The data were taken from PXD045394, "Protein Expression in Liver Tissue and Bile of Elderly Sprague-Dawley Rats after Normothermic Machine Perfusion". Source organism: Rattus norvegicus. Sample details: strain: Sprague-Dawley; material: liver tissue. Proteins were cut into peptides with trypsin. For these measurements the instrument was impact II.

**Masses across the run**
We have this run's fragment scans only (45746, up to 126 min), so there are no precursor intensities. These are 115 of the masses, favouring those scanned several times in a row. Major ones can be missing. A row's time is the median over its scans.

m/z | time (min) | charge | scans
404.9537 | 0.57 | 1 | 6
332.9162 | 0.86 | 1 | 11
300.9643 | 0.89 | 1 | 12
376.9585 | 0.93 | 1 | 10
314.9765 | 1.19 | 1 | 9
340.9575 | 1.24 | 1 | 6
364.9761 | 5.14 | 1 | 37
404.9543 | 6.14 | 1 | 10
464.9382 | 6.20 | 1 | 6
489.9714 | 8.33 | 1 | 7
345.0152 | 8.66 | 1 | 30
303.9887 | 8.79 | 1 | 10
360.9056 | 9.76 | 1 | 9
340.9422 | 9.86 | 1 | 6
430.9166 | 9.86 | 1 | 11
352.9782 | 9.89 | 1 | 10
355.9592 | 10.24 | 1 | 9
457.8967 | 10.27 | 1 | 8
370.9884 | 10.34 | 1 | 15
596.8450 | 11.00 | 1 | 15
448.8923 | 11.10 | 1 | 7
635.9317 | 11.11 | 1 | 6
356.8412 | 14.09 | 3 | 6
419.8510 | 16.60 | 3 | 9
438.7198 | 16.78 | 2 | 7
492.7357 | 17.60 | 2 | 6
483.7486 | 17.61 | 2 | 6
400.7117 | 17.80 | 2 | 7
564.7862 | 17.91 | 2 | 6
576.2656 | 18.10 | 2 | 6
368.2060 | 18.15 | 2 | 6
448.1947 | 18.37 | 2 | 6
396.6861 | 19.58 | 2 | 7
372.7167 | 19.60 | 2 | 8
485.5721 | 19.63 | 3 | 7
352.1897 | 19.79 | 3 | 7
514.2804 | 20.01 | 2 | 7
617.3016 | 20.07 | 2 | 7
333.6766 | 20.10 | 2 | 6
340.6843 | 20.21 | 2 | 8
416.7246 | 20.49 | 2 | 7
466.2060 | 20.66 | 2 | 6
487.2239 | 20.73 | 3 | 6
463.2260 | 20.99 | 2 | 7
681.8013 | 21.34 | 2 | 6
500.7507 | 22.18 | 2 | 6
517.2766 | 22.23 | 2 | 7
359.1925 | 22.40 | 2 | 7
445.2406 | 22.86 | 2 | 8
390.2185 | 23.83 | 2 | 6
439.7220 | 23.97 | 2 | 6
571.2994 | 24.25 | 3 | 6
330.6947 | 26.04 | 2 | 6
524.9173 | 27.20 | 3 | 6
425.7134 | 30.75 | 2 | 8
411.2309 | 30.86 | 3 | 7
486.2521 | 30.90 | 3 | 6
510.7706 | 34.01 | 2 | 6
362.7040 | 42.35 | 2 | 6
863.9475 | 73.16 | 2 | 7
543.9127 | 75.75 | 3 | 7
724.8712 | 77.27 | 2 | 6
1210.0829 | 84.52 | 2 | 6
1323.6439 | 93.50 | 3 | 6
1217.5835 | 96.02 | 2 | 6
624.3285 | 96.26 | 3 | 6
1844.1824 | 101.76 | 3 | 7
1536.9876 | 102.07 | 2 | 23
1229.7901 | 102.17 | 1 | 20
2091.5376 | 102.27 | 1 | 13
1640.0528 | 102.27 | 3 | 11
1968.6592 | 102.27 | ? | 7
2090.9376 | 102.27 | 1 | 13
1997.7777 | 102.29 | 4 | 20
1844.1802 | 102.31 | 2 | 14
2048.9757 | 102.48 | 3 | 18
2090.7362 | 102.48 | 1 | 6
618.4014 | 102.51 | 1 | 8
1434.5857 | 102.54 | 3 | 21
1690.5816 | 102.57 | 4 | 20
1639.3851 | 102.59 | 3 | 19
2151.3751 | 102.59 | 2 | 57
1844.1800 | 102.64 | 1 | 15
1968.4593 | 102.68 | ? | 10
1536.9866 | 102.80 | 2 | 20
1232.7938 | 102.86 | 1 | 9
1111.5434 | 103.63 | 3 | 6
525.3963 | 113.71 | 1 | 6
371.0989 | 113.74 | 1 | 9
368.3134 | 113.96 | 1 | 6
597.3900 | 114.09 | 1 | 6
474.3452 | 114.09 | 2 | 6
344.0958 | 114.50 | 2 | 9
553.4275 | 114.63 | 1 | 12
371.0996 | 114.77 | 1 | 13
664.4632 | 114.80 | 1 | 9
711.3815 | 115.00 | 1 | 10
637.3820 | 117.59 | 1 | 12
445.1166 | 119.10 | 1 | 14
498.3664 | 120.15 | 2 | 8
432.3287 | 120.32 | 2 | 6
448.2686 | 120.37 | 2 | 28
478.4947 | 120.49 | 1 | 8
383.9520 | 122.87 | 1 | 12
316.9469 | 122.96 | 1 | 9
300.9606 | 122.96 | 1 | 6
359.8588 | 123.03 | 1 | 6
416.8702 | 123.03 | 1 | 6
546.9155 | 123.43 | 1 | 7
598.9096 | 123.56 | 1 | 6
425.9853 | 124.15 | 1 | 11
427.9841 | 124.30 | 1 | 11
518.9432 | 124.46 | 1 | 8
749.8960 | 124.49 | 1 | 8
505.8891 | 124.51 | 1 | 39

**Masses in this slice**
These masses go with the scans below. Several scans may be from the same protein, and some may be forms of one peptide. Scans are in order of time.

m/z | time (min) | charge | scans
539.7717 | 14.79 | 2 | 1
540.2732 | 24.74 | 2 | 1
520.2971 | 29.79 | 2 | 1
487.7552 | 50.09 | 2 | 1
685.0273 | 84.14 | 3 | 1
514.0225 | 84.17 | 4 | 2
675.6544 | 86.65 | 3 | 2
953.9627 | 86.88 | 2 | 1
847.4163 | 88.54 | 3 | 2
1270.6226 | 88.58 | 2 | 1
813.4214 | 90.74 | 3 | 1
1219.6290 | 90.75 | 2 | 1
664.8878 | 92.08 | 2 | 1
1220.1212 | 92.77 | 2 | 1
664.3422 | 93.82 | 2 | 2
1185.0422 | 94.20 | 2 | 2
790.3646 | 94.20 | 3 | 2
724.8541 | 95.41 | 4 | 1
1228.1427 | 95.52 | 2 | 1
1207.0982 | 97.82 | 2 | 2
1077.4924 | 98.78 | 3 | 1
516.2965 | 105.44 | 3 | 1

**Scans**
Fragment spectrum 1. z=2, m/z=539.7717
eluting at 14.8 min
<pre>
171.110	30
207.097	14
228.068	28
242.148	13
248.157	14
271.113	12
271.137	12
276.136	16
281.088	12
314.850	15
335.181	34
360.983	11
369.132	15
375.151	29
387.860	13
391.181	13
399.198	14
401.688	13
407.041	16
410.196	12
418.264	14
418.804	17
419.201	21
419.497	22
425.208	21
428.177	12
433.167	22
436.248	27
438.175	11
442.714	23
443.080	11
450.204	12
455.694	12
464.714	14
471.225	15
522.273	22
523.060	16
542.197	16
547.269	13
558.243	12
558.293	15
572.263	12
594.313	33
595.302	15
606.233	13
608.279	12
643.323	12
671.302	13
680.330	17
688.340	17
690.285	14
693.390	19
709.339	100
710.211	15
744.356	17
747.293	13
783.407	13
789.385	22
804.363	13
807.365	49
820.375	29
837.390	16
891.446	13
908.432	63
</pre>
Rank 1: GLAQDSATSTK
Conf.: near certain, 99%
Competing matches: -
From: 3-hydroxyisobutyrate dehydrogenase, mitochondrial (Hibadh, P29266)
What each peak is: 248.157 (y2), 436.248 (y4), 594.313 (y6), 709.339 (y7), 837.390 (y8), 419.201 (y8++), 908.432 (y9), 171.110 (b2), 242.148 (b3), 572.263 (b6), 744.356 (b8), 820.375 (y8-NH3), 410.196 (y8-H2O++), 375.151 (int(DSAT))

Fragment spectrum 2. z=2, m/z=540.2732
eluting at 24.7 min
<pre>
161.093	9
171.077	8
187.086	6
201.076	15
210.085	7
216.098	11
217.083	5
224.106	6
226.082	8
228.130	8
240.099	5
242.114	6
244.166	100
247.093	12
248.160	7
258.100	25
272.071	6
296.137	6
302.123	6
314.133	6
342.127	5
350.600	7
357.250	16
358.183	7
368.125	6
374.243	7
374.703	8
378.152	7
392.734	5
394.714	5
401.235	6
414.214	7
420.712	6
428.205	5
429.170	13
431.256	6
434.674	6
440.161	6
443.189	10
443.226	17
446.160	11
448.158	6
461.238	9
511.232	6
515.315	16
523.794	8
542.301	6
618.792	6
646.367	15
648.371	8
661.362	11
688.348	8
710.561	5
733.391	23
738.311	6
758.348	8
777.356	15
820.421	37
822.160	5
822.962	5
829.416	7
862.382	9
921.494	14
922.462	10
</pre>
Rank 1: no reliable match

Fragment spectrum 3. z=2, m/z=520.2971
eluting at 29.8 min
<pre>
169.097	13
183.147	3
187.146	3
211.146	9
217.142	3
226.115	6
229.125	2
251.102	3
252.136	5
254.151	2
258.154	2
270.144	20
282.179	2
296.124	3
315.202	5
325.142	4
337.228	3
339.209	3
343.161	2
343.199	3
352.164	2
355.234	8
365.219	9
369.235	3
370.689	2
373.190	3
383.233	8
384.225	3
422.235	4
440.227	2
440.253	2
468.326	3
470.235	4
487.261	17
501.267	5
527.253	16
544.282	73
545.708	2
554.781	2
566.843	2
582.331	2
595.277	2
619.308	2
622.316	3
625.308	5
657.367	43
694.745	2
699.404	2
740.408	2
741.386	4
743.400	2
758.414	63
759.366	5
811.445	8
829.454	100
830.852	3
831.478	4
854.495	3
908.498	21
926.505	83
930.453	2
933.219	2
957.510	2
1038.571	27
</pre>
Rank 1: IPATLGPNTR
Conf.: near certain, 99%
Competing matches: -
From: UDP-glucuronosyltransferase 2B37 (Ugt2b37, P19488)
What each peak is: 487.261 (y4), 544.282 (y5), 657.367 (y6), 758.414 (y7), 829.454 (y8), 926.505 (y9), 211.146 (b2), 282.179 (b3), 383.233 (b4), 258.154 (y2-H2O), 470.235 (y4-NH3), 527.253 (y5-NH3), 740.408 (y7-H2O), 741.386 (y7-NH3), 811.445 (y8-H2O), 908.498 (y9-H2O), 365.219 (b4-H2O), 183.147 (a2), 355.234 (a4), 169.097 (int(PA)), 252.136 (int(PAT-H2O)), 270.144 (int(PAT)), 343.199 (int(ATLG)), 440.253 (int(PATLG))

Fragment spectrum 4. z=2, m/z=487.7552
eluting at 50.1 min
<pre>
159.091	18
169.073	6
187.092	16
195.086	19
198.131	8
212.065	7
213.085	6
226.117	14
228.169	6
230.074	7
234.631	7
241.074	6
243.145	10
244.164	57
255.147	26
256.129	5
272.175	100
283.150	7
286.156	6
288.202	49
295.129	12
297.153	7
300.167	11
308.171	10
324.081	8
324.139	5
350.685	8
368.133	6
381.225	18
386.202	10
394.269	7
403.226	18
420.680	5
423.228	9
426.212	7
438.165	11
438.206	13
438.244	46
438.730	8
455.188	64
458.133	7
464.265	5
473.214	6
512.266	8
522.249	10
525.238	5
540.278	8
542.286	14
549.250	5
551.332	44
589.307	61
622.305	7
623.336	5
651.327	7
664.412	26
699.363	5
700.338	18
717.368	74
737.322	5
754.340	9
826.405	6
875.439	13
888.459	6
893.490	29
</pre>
Rank 1: SGIQWDLR
Conf.: near certain, 98%
Competing matches: -
From: NADH dehydrogenase [ubiquinone] iron-sulfur protein 2, mitochondrial (Ndufs2, Q641Y2)
What each peak is: 288.202 (y2), 403.226 (y3), 589.307 (y4), 717.368 (y5), 386.202 (b4), 700.338 (y5-NH3), 159.091 (Imm-W)

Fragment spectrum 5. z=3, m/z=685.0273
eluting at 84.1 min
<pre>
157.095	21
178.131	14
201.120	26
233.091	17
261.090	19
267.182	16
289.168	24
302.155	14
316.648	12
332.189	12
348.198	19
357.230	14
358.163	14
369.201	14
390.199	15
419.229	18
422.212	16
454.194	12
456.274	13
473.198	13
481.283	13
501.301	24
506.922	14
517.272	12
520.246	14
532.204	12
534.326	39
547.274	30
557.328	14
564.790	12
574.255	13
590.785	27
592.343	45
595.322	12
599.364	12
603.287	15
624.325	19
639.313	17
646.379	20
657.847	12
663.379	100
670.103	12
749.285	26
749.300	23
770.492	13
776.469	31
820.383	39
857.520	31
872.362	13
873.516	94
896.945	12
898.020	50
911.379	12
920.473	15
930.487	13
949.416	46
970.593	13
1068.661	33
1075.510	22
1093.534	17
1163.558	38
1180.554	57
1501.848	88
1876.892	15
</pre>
Rank 1: MELLHPLGSDSPIAGFLQK
Conf.: very likely, 90%
Competing matches: -
From: Methylmalonyl CoA epimerase (Mcee, A0A8I6AMQ5)
What each peak is: 592.343 (y5), 663.379 (y6), 332.189 (y6++), 776.469 (y7), 873.516 (y8), 261.090 (b2), 624.325 (b5), 1093.534 (b10), 547.274 (b10++), 1180.554 (b11), 590.785 (b11++), 639.313 (b12++), 657.847 (y13-H2O++), 1075.510 (b10-H2O), 233.091 (a2)

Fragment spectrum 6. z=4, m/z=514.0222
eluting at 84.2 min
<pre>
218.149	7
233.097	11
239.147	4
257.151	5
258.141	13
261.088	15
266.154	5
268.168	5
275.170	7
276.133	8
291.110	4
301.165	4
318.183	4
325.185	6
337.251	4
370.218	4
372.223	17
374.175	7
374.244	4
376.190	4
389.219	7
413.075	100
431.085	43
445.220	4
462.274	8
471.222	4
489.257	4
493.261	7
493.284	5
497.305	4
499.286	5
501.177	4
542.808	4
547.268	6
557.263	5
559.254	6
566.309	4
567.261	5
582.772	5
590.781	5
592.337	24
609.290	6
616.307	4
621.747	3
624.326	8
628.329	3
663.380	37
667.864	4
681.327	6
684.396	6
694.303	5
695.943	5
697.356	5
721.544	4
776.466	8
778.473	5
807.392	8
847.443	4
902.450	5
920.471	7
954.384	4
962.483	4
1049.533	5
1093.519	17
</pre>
Same neutral mass as scan 5, at another charge and at about the same time. Shared peaks include that scan's b2, b5, b10, b10++, b11++, y5, y6 and y7.
Rank 1: MELLHPLGSDSPIAGFLQK
Conf.: near certain, 99%
Competing matches: -
From: Methylmalonyl CoA epimerase (Mcee, A0A8I6AMQ5)
What each peak is: 275.170 (y2), 268.168 (y4++), 592.337 (y5), 663.380 (y6), 776.466 (y7), 261.088 (b2), 374.175 (b3), 624.326 (b5), 1093.519 (b10), 547.268 (b10++), 590.781 (b11++), 258.141 (y2-NH3), 233.097 (a2), 276.133 (int(AGF)), 389.219 (int(FLQ))

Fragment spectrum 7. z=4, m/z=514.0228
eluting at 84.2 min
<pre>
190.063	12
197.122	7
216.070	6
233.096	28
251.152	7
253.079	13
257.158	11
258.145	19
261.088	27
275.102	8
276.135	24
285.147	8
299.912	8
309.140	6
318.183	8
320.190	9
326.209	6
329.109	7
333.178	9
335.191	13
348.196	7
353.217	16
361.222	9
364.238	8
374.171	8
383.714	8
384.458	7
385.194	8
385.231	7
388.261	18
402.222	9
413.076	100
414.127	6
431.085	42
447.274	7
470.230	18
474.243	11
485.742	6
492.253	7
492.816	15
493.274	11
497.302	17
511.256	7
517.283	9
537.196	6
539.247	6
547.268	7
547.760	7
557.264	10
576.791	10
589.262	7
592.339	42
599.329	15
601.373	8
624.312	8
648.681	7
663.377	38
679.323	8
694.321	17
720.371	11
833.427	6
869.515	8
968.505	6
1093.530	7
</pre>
Same neutral mass as scan 5, in a different charge state and at about the same time. Shared peaks include that scan's b2, b5, b10, b10++, y5 and y6.
Rank 1: MELLHPLGSDSPIAGFLQK
Conf.: very likely, 90%
Competing matches: -
From: Methylmalonyl CoA epimerase (Mcee, A0A8I6AMQ5)
What each peak is: 592.339 (y5), 663.377 (y6), 261.088 (b2), 374.171 (b3), 624.312 (b5), 1093.530 (b10), 547.268 (b10++), 257.158 (y2-H2O), 258.145 (y2-NH3), 233.096 (a2), 276.135 (int(AGF)), 493.274 (int(ELLH))

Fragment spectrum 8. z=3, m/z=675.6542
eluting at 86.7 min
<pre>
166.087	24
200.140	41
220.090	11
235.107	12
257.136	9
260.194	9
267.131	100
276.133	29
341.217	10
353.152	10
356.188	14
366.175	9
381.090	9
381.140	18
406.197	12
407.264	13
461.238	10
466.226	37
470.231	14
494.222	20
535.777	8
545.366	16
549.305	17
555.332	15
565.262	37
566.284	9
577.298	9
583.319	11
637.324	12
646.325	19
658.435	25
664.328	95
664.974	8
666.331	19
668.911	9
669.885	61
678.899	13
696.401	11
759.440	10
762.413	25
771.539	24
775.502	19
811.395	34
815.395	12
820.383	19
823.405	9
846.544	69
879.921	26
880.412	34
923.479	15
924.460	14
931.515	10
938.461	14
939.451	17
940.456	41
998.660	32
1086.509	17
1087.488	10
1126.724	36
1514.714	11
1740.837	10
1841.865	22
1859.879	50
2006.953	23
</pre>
Rank 1: KDFSSVFQYLREEETF
Conf.: very likely, 90%
Competing matches: -
From: 3-hydroxyisobutyrate dehydrogenase, mitochondrial (Hibadh, P29266)
What each peak is: 166.087 (y1), 267.131 (y2), 1086.509 (y8), 565.262 (b5), 664.328 (b6), 811.395 (b7), 406.197 (b7++), 939.451 (b8), 470.231 (b8++), 815.395 (b13++), 879.921 (b14++), 1859.879 (b15), 646.325 (b6-H2O), 1740.837 (b14-H2O), 1841.865 (b15-H2O)

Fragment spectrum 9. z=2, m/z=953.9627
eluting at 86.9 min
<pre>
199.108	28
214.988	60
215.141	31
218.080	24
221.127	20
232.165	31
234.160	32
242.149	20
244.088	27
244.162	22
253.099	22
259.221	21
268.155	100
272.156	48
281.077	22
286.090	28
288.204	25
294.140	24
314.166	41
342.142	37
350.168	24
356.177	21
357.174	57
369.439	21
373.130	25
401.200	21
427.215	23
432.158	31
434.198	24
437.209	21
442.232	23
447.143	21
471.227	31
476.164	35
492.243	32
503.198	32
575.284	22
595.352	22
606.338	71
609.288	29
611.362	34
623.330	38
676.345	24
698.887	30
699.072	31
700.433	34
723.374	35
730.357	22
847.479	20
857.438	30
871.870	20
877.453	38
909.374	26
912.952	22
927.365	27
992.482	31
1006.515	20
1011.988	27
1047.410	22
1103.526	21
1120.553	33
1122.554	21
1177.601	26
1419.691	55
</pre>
Rank 1: EALSSWLQDGVDGFQVR
Conf.: very likely, 90%
Competing matches: -
From: Amino acid transporter heavy chain SLC3A2 (Slc3a2, Q794F9)
What each peak is: 606.338 (y5), 877.453 (y8), 992.482 (y9), 1120.553 (y10), 1419.691 (y12), 314.166 (b3), 401.200 (b4), 1103.526 (y10-NH3)

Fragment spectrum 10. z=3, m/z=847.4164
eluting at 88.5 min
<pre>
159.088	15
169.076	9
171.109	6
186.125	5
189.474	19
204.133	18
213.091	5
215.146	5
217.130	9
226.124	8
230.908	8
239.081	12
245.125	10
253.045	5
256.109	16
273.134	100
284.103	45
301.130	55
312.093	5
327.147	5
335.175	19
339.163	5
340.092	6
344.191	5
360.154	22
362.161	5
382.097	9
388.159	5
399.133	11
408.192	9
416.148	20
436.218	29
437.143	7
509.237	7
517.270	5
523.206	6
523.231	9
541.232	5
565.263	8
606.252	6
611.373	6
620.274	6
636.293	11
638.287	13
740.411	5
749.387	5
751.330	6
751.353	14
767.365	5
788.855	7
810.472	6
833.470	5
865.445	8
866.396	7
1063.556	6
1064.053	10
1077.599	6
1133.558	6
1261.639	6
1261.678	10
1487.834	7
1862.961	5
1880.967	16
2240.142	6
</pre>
Rank 1: NWDPFYTEILGRPTTLAETMGK
Conf.: very likely, 90%
Competing matches: -
From: UDP-glucuronosyltransferase 2B37 (Ugt2b37, P19488)
What each peak is: 204.133 (y2), 335.175 (y3), 436.218 (y4), 565.263 (y5), 636.293 (y6), 749.387 (y7), 1261.639 (y12), 1487.834 (y14), 1880.967 (y17), 2240.142 (y20), 301.130 (b2), 186.125 (y2-H2O), 1862.961 (y17-H2O), 284.103 (b2-NH3), 399.133 (b3-NH3), 273.134 (a2), 388.159 (a3), 245.125 (int(PF)), 360.154 (int(DPF)), 408.192 (int(PFY)), 509.237 (int(PFYT))

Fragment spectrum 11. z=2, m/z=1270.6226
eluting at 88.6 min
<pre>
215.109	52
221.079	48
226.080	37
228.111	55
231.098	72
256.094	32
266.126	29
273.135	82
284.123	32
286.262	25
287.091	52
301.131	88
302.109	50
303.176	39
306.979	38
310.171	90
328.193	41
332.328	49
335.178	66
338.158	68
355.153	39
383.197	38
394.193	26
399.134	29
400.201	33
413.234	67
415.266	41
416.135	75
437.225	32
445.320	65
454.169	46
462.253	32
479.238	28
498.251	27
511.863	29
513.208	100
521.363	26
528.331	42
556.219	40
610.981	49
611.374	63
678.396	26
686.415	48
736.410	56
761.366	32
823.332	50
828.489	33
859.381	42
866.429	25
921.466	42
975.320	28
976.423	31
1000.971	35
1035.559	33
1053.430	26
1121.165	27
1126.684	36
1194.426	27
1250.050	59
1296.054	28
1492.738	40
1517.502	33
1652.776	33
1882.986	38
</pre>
Rank 1: NWDPFYTEILGRPTTLAETMGK
Conf.: very likely, 90%
Competing matches: -
From: UDP-glucuronosyltransferase 2B37 (Ugt2b37, P19488)
What each peak is: 335.178 (y3), 301.131 (b2), 513.208 (b4), 823.332 (b6), 1053.430 (b8), 1492.738 (b12), 399.134 (b3-NH3), 273.135 (a2)

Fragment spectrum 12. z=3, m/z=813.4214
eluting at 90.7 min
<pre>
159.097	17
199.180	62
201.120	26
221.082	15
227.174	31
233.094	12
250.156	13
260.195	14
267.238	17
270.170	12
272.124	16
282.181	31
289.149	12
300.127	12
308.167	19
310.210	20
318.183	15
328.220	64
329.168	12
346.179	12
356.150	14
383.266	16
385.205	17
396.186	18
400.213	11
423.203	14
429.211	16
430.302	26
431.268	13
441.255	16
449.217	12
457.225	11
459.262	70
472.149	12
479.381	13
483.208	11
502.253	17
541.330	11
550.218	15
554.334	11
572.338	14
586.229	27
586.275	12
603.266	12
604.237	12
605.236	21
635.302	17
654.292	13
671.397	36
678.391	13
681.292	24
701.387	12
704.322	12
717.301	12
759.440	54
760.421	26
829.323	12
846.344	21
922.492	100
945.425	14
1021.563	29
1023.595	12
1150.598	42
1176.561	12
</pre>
Rank 1: IITMLPSSMNSIEVYSGANGILK
Conf.: very likely, 90%
Competing matches: -
From: 3-hydroxyisobutyrate dehydrogenase, mitochondrial (Hibadh, P29266)
What each peak is: 260.195 (y2), 430.302 (y4), 759.440 (y8), 922.492 (y9), 1021.563 (y10), 1150.598 (y11), 227.174 (b2), 328.220 (b3), 459.262 (b4), 572.338 (b5), 310.210 (b3-H2O), 441.255 (b4-H2O), 554.334 (b5-H2O), 199.180 (a2), 431.268 (a4), 233.094 (int(TM)), 272.124 (int(PSS)), 300.127 (int(GANG)), 346.179 (int(ITM)), 385.205 (int(LPSS)), 429.211 (int(MLPS)), 604.237 (int(PSSMNS))

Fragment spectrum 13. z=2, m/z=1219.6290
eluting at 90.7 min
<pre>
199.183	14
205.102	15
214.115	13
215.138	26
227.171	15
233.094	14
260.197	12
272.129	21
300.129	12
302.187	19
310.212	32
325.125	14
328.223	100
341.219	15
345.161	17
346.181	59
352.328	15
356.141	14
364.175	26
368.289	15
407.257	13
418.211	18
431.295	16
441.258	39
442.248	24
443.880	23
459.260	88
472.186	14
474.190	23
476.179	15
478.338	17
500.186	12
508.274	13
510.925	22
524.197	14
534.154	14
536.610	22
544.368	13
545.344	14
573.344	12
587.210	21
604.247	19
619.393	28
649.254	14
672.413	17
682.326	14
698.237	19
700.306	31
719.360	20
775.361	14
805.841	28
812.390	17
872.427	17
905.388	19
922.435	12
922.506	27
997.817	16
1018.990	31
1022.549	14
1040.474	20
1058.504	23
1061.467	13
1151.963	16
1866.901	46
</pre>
Same neutral mass as scan 12, at another charge and at about the same time. The peaks in common include that scan's b3, b4, y2 and y9.
Rank 1: IITMLPSSMNSIEVYSGANGILK
Conf.: very likely, 90%
Competing matches: -
From: 3-hydroxyisobutyrate dehydrogenase, mitochondrial (Hibadh, P29266)
What each peak is: 260.197 (y2), 672.413 (y7), 922.506 (y9), 1866.901 (y18), 328.223 (b3), 459.260 (b4), 310.212 (b3-H2O), 441.258 (b4-H2O), 199.183 (a2), 300.129 (int(GANG)), 346.181 (int(ITM))

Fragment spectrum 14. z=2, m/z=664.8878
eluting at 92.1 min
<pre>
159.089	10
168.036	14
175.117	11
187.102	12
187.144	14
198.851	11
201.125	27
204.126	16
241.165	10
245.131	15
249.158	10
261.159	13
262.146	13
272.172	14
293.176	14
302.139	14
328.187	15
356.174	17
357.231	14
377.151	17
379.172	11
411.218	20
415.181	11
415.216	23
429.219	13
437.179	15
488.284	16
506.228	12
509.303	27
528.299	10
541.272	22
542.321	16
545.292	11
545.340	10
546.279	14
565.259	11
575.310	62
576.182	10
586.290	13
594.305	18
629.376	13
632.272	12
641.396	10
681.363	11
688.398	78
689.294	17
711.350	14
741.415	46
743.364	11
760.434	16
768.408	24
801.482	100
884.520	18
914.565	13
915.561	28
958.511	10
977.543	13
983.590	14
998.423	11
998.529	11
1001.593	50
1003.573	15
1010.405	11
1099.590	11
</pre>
Rank 1: VDISLILSEAIR
Conf.: near certain, 99%
Competing matches: -
From: Phosphoribosyl pyrophosphate synthase-associated protein 1 (Prpsap1, Q63468)
What each peak is: 175.117 (y1), 488.284 (y4), 575.310 (y5), 688.398 (y6), 801.482 (y7), 914.565 (y8), 1001.593 (y9), 328.187 (b3), 415.216 (b4), 528.299 (b5), 641.396 (b6), 983.590 (y9-H2O)

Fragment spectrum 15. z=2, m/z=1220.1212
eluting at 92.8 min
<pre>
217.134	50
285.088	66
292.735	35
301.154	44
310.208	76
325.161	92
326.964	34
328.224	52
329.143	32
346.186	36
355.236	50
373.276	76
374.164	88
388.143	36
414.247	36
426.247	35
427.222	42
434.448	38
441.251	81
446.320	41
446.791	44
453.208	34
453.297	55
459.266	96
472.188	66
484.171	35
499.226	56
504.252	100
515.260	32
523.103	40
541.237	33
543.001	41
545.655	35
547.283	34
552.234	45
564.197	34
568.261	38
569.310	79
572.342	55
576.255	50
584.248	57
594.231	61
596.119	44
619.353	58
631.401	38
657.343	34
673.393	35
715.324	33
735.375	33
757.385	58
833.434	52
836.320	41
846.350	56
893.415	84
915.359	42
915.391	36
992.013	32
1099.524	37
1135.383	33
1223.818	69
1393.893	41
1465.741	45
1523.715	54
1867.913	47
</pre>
Rank 1: unidentified

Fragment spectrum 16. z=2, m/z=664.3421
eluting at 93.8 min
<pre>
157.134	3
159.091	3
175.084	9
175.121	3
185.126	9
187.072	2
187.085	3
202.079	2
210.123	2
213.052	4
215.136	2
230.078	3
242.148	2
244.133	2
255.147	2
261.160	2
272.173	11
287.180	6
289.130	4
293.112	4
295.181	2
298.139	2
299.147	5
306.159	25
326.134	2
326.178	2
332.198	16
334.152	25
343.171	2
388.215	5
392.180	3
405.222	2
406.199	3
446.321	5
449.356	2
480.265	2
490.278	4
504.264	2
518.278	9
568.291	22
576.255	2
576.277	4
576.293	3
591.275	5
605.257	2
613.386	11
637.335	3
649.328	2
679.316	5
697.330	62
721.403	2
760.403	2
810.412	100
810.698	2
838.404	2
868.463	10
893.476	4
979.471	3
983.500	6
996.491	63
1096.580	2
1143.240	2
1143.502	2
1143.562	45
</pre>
Rank 1: AIFWIEYVMR
Conf.: near certain, 99%
Competing matches: -
From: UDP-glucuronosyltransferase 2B37 (Ugt2b37, P19488)
What each peak is: 175.121 (y1), 306.159 (y2), 405.222 (y3), 568.291 (y4), 697.330 (y5), 810.412 (y6), 996.491 (y7), 1143.562 (y8), 185.126 (b2), 332.198 (b3), 518.278 (b4), 760.403 (b6), 289.130 (y2-NH3), 679.316 (y5-H2O), 979.471 (y7-NH3), 157.134 (a2), 490.278 (a4), 261.160 (int(IF)), 293.112 (int(EY)), 334.152 (int(FW)), 392.180 (int(EYV)), 406.199 (int(IEY)), 576.277 (int(FWIE)), 159.091 (Imm-W)

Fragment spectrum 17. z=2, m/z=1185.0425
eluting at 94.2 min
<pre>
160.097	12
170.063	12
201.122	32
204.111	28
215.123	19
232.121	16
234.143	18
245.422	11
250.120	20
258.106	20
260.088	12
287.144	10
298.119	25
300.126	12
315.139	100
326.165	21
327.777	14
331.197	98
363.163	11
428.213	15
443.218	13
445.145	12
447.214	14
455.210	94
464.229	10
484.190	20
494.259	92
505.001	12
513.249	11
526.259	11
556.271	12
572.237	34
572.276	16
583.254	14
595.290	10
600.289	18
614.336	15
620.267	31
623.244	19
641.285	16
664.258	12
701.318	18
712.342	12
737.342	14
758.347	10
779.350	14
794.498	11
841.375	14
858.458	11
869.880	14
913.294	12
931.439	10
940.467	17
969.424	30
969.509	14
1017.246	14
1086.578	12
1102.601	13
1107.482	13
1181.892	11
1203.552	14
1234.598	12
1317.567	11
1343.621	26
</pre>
Rank 1: WQPDIEWAEQFSGAVMYPSK
Conf.: toss-up, 60%
Competing matches: -
From: NADH dehydrogenase [ubiquinone] iron-sulfur protein 2, mitochondrial (Ndufs2, Q641Y2), if the peptide is right
What each peak is: 234.143 (y2), 331.197 (y3), 494.259 (y4), 1343.621 (y12), 298.119 (b2-NH3)

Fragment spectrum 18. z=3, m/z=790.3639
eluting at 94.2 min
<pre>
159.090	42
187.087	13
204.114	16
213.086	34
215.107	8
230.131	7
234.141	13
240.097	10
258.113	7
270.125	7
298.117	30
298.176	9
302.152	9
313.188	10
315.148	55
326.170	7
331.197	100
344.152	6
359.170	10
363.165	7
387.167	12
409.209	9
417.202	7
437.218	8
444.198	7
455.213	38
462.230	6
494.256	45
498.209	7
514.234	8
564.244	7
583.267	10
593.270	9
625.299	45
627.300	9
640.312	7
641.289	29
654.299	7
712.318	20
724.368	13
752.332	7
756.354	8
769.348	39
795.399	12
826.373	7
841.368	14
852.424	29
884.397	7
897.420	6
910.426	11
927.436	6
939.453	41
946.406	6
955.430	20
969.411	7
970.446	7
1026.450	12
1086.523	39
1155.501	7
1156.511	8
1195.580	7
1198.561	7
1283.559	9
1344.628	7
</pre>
Rank 1: WQPDIEWAEQFSGAVMYPSK
Conf.: near certain, 99%
Competing matches: -
From: NADH dehydrogenase [ubiquinone] iron-sulfur protein 2, mitochondrial (Ndufs2, Q641Y2)
What each peak is: 234.141 (y2), 331.197 (y3), 494.256 (y4), 625.299 (y5), 724.368 (y6), 795.399 (y7), 852.424 (y8), 939.453 (y9), 1086.523 (y10), 315.148 (b2), 640.312 (b5), 769.348 (b6), 955.430 (b7), 1026.450 (b8), 1155.501 (b9), 1283.559 (b10), 313.188 (y3-H2O), 970.446 (y17-H2O++), 298.117 (b2-NH3), 752.332 (b6-NH3), 927.436 (a7), 213.086 (int(PD)), 302.152 (int(AVM)), 326.170 (int(PDI)), 359.170 (int(GAVM)), 363.165 (int(QFS)), 387.167 (int(EWA)), 455.213 (int(PDIE)), 641.289 (int(PDIEW)), 159.090 (Imm-W), 1156.511 (b9 13C)

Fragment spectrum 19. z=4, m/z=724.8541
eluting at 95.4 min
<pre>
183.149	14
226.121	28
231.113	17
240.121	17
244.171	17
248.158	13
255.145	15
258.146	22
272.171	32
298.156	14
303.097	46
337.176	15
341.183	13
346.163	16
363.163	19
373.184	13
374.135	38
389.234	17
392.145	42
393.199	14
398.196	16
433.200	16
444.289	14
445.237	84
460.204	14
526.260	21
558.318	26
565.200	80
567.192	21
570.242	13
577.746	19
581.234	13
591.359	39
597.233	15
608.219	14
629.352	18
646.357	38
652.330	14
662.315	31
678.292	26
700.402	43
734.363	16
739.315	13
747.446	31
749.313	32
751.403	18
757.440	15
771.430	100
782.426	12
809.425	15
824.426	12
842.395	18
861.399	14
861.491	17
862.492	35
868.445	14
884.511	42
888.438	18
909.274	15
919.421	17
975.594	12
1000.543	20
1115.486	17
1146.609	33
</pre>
Rank 1: none found

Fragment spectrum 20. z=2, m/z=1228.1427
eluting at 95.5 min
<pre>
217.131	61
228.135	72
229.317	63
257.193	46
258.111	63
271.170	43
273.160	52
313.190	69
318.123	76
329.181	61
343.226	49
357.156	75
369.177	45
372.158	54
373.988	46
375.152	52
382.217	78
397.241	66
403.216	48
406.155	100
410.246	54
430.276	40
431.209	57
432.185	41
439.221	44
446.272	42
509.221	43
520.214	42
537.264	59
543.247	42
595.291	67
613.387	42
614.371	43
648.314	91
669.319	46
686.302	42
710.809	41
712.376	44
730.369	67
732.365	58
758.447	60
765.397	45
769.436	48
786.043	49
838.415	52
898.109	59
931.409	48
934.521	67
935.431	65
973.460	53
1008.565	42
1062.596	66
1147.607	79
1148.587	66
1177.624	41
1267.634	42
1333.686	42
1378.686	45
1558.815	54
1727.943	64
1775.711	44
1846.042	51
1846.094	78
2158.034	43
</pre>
Rank 1: GVAALTTDPAVQAIVLDTASDALDK
Conf.: toss-up, 60%
Competing matches: -
From: Talin 1 (Tln1, G3V852), if the peptide is right
What each peak is: 648.314 (y6), 935.431 (y9), 1558.815 (y15), 228.135 (b3), 1177.624 (b13-H2O)

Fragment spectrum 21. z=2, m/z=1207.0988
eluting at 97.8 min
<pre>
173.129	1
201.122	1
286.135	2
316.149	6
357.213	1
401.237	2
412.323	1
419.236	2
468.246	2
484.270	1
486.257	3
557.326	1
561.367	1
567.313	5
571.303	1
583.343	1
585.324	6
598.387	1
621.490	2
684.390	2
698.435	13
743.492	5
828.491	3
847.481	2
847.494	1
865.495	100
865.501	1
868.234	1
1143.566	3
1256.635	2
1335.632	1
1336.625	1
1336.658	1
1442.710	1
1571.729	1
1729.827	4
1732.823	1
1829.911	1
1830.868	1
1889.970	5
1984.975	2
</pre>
Rank 1: TVDIGVVSAEDALNYGFSGVMLR
Conf.: near certain, 99%
Competing matches: -
From: NADH dehydrogenase [ubiquinone] iron-sulfur protein 2, mitochondrial (Ndufs2, Q641Y2)
What each peak is: 419.236 (y3), 1143.566 (y10), 1256.635 (y11), 1442.710 (y13), 1571.729 (y14), 1729.827 (y16), 1984.975 (y19), 201.122 (b2), 316.149 (b3), 486.257 (b5), 585.324 (b6), 684.390 (b7), 468.246 (b5-H2O), 567.313 (b6-H2O), 173.129 (a2), 557.326 (a6), 357.213 (int(VVSA))

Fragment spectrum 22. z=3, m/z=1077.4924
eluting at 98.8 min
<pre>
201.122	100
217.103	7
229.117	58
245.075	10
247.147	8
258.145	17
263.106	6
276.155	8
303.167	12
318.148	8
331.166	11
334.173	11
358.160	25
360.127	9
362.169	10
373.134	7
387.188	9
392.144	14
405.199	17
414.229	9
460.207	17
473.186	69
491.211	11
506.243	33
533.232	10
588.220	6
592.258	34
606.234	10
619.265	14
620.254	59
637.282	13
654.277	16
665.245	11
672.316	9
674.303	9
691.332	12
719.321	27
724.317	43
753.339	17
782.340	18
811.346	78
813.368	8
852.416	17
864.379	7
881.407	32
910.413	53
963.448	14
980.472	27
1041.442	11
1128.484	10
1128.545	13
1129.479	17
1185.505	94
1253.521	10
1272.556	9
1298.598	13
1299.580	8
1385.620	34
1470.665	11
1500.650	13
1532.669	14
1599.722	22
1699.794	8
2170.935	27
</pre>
Rank 1: DIEDFVQSSGEHGVVVFSLGSMVSSMTEEK
Conf.: near certain, 99%
Competing matches: -
From: UDP-glucuronosyltransferase 2B37 (Ugt2b37, P19488)
What each peak is: 276.155 (y2), 405.199 (y3), 506.243 (y4), 637.282 (y5), 724.317 (y6), 811.346 (y7), 910.413 (y8), 1128.484 (y10), 1185.505 (y11), 1298.598 (y12), 1385.620 (y13), 229.117 (b2), 358.160 (b3), 473.186 (b4), 620.254 (b5), 719.321 (b6), 1500.650 (b14), 1599.722 (b15), 258.145 (y2-H2O), 387.188 (y3-H2O), 201.122 (a2), 592.258 (a5), 245.075 (int(ED)), 318.148 (int(SMV)), 334.173 (int(VFS)), 362.169 (int(DFV)), 392.144 (int(EDF)), 491.211 (int(EDFV))

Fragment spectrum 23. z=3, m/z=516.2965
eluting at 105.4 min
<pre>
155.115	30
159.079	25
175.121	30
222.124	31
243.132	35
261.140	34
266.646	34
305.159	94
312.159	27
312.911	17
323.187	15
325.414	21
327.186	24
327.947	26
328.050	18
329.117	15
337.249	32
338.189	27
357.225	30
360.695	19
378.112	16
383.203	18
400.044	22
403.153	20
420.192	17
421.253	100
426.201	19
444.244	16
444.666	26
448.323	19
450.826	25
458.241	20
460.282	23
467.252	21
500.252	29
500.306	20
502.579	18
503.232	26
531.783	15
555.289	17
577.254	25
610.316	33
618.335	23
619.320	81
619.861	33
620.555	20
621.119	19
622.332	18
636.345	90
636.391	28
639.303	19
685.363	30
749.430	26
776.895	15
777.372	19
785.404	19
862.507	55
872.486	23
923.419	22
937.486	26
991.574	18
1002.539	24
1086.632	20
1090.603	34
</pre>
Rank 1: ELSILELLNTVFR
Conf.: near certain, 99%
Competing matches: -
From: Myb-binding protein 1A (Mybbp1a, O35821)
What each peak is: 175.121 (y1), 421.253 (y3), 636.345 (y5), 749.430 (y6), 862.507 (y7), 991.574 (y8), 243.132 (b2), 685.363 (b6), 305.159 (y2-NH3), 618.335 (y5-H2O), 619.320 (y5-NH3), 1086.632 (y9-H2O), 312.159 (b3-H2O)

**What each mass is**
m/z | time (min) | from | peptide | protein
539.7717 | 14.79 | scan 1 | GLAQDSATSTK | Hibadh
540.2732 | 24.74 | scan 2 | unlabelled | -
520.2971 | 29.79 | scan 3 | IPATLGPNTR | Ugt2b37
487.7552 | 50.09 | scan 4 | SGIQWDLR | Ndufs2
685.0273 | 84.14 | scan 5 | MELLHPLGSDSPIAGFLQK | Mcee
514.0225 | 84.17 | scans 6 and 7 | MELLHPLGSDSPIAGFLQK | Mcee
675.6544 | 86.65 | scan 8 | KDFSSVFQYLREEETF | Hibadh
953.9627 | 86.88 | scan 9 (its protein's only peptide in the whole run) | EALSSWLQDGVDGFQVR | Slc3a2 (rests on one peptide)
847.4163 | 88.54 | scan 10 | NWDPFYTEILGRPTTLAETMGK | Ugt2b37
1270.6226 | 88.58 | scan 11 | NWDPFYTEILGRPTTLAETMGK | Ugt2b37
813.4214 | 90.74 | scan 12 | IITMLPSSMNSIEVYSGANGILK | Hibadh
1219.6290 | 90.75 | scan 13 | IITMLPSSMNSIEVYSGANGILK | Hibadh
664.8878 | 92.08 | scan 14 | VDISLILSEAIR | Prpsap1
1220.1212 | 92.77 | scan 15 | unlabelled | -
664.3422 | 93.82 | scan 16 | AIFWIEYVMR | Ugt2b37
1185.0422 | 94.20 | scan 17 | WQPDIEWAEQFSGAVMYPSK (uncertain) | Ndufs2, if the peptide is right
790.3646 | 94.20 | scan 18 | WQPDIEWAEQFSGAVMYPSK | Ndufs2
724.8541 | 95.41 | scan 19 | unlabelled | -
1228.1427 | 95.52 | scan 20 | GVAALTTDPAVQAIVLDTASDALDK (uncertain) | Tln1, if the peptide is right
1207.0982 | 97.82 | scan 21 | TVDIGVVSAEDALNYGFSGVMLR | Ndufs2
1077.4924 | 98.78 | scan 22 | DIEDFVQSSGEHGVVVFSLGSMVSSMTEEK | Ugt2b37
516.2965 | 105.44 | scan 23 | ELSILELLNTVFR | Mybbp1a

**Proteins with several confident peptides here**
- Scans 1, 8, 12 and 13: 3 peptides of 3-hydroxyisobutyrate dehydrogenase, mitochondrial (Hibadh, P29266). These scans cover residues 98-120, 286-296 and 320-335 of its 335 residues.
- Scans 3, 10, 11, 16 and 22: 4 peptides of UDP-glucuronosyltransferase 2B37 (Ugt2b37, P19488). These scans cover residues 232-253, 292-321, 344-353 and 461-470 of its 530 residues.
- Scans 4, 18 and 21: 3 peptides of NADH dehydrogenase [ubiquinone] iron-sulfur protein 2, mitochondrial (Ndufs2, Q641Y2). These scans cover residues 37-56, 272-294 and 296-303 of its 463 residues. Scan 17 may belong here too.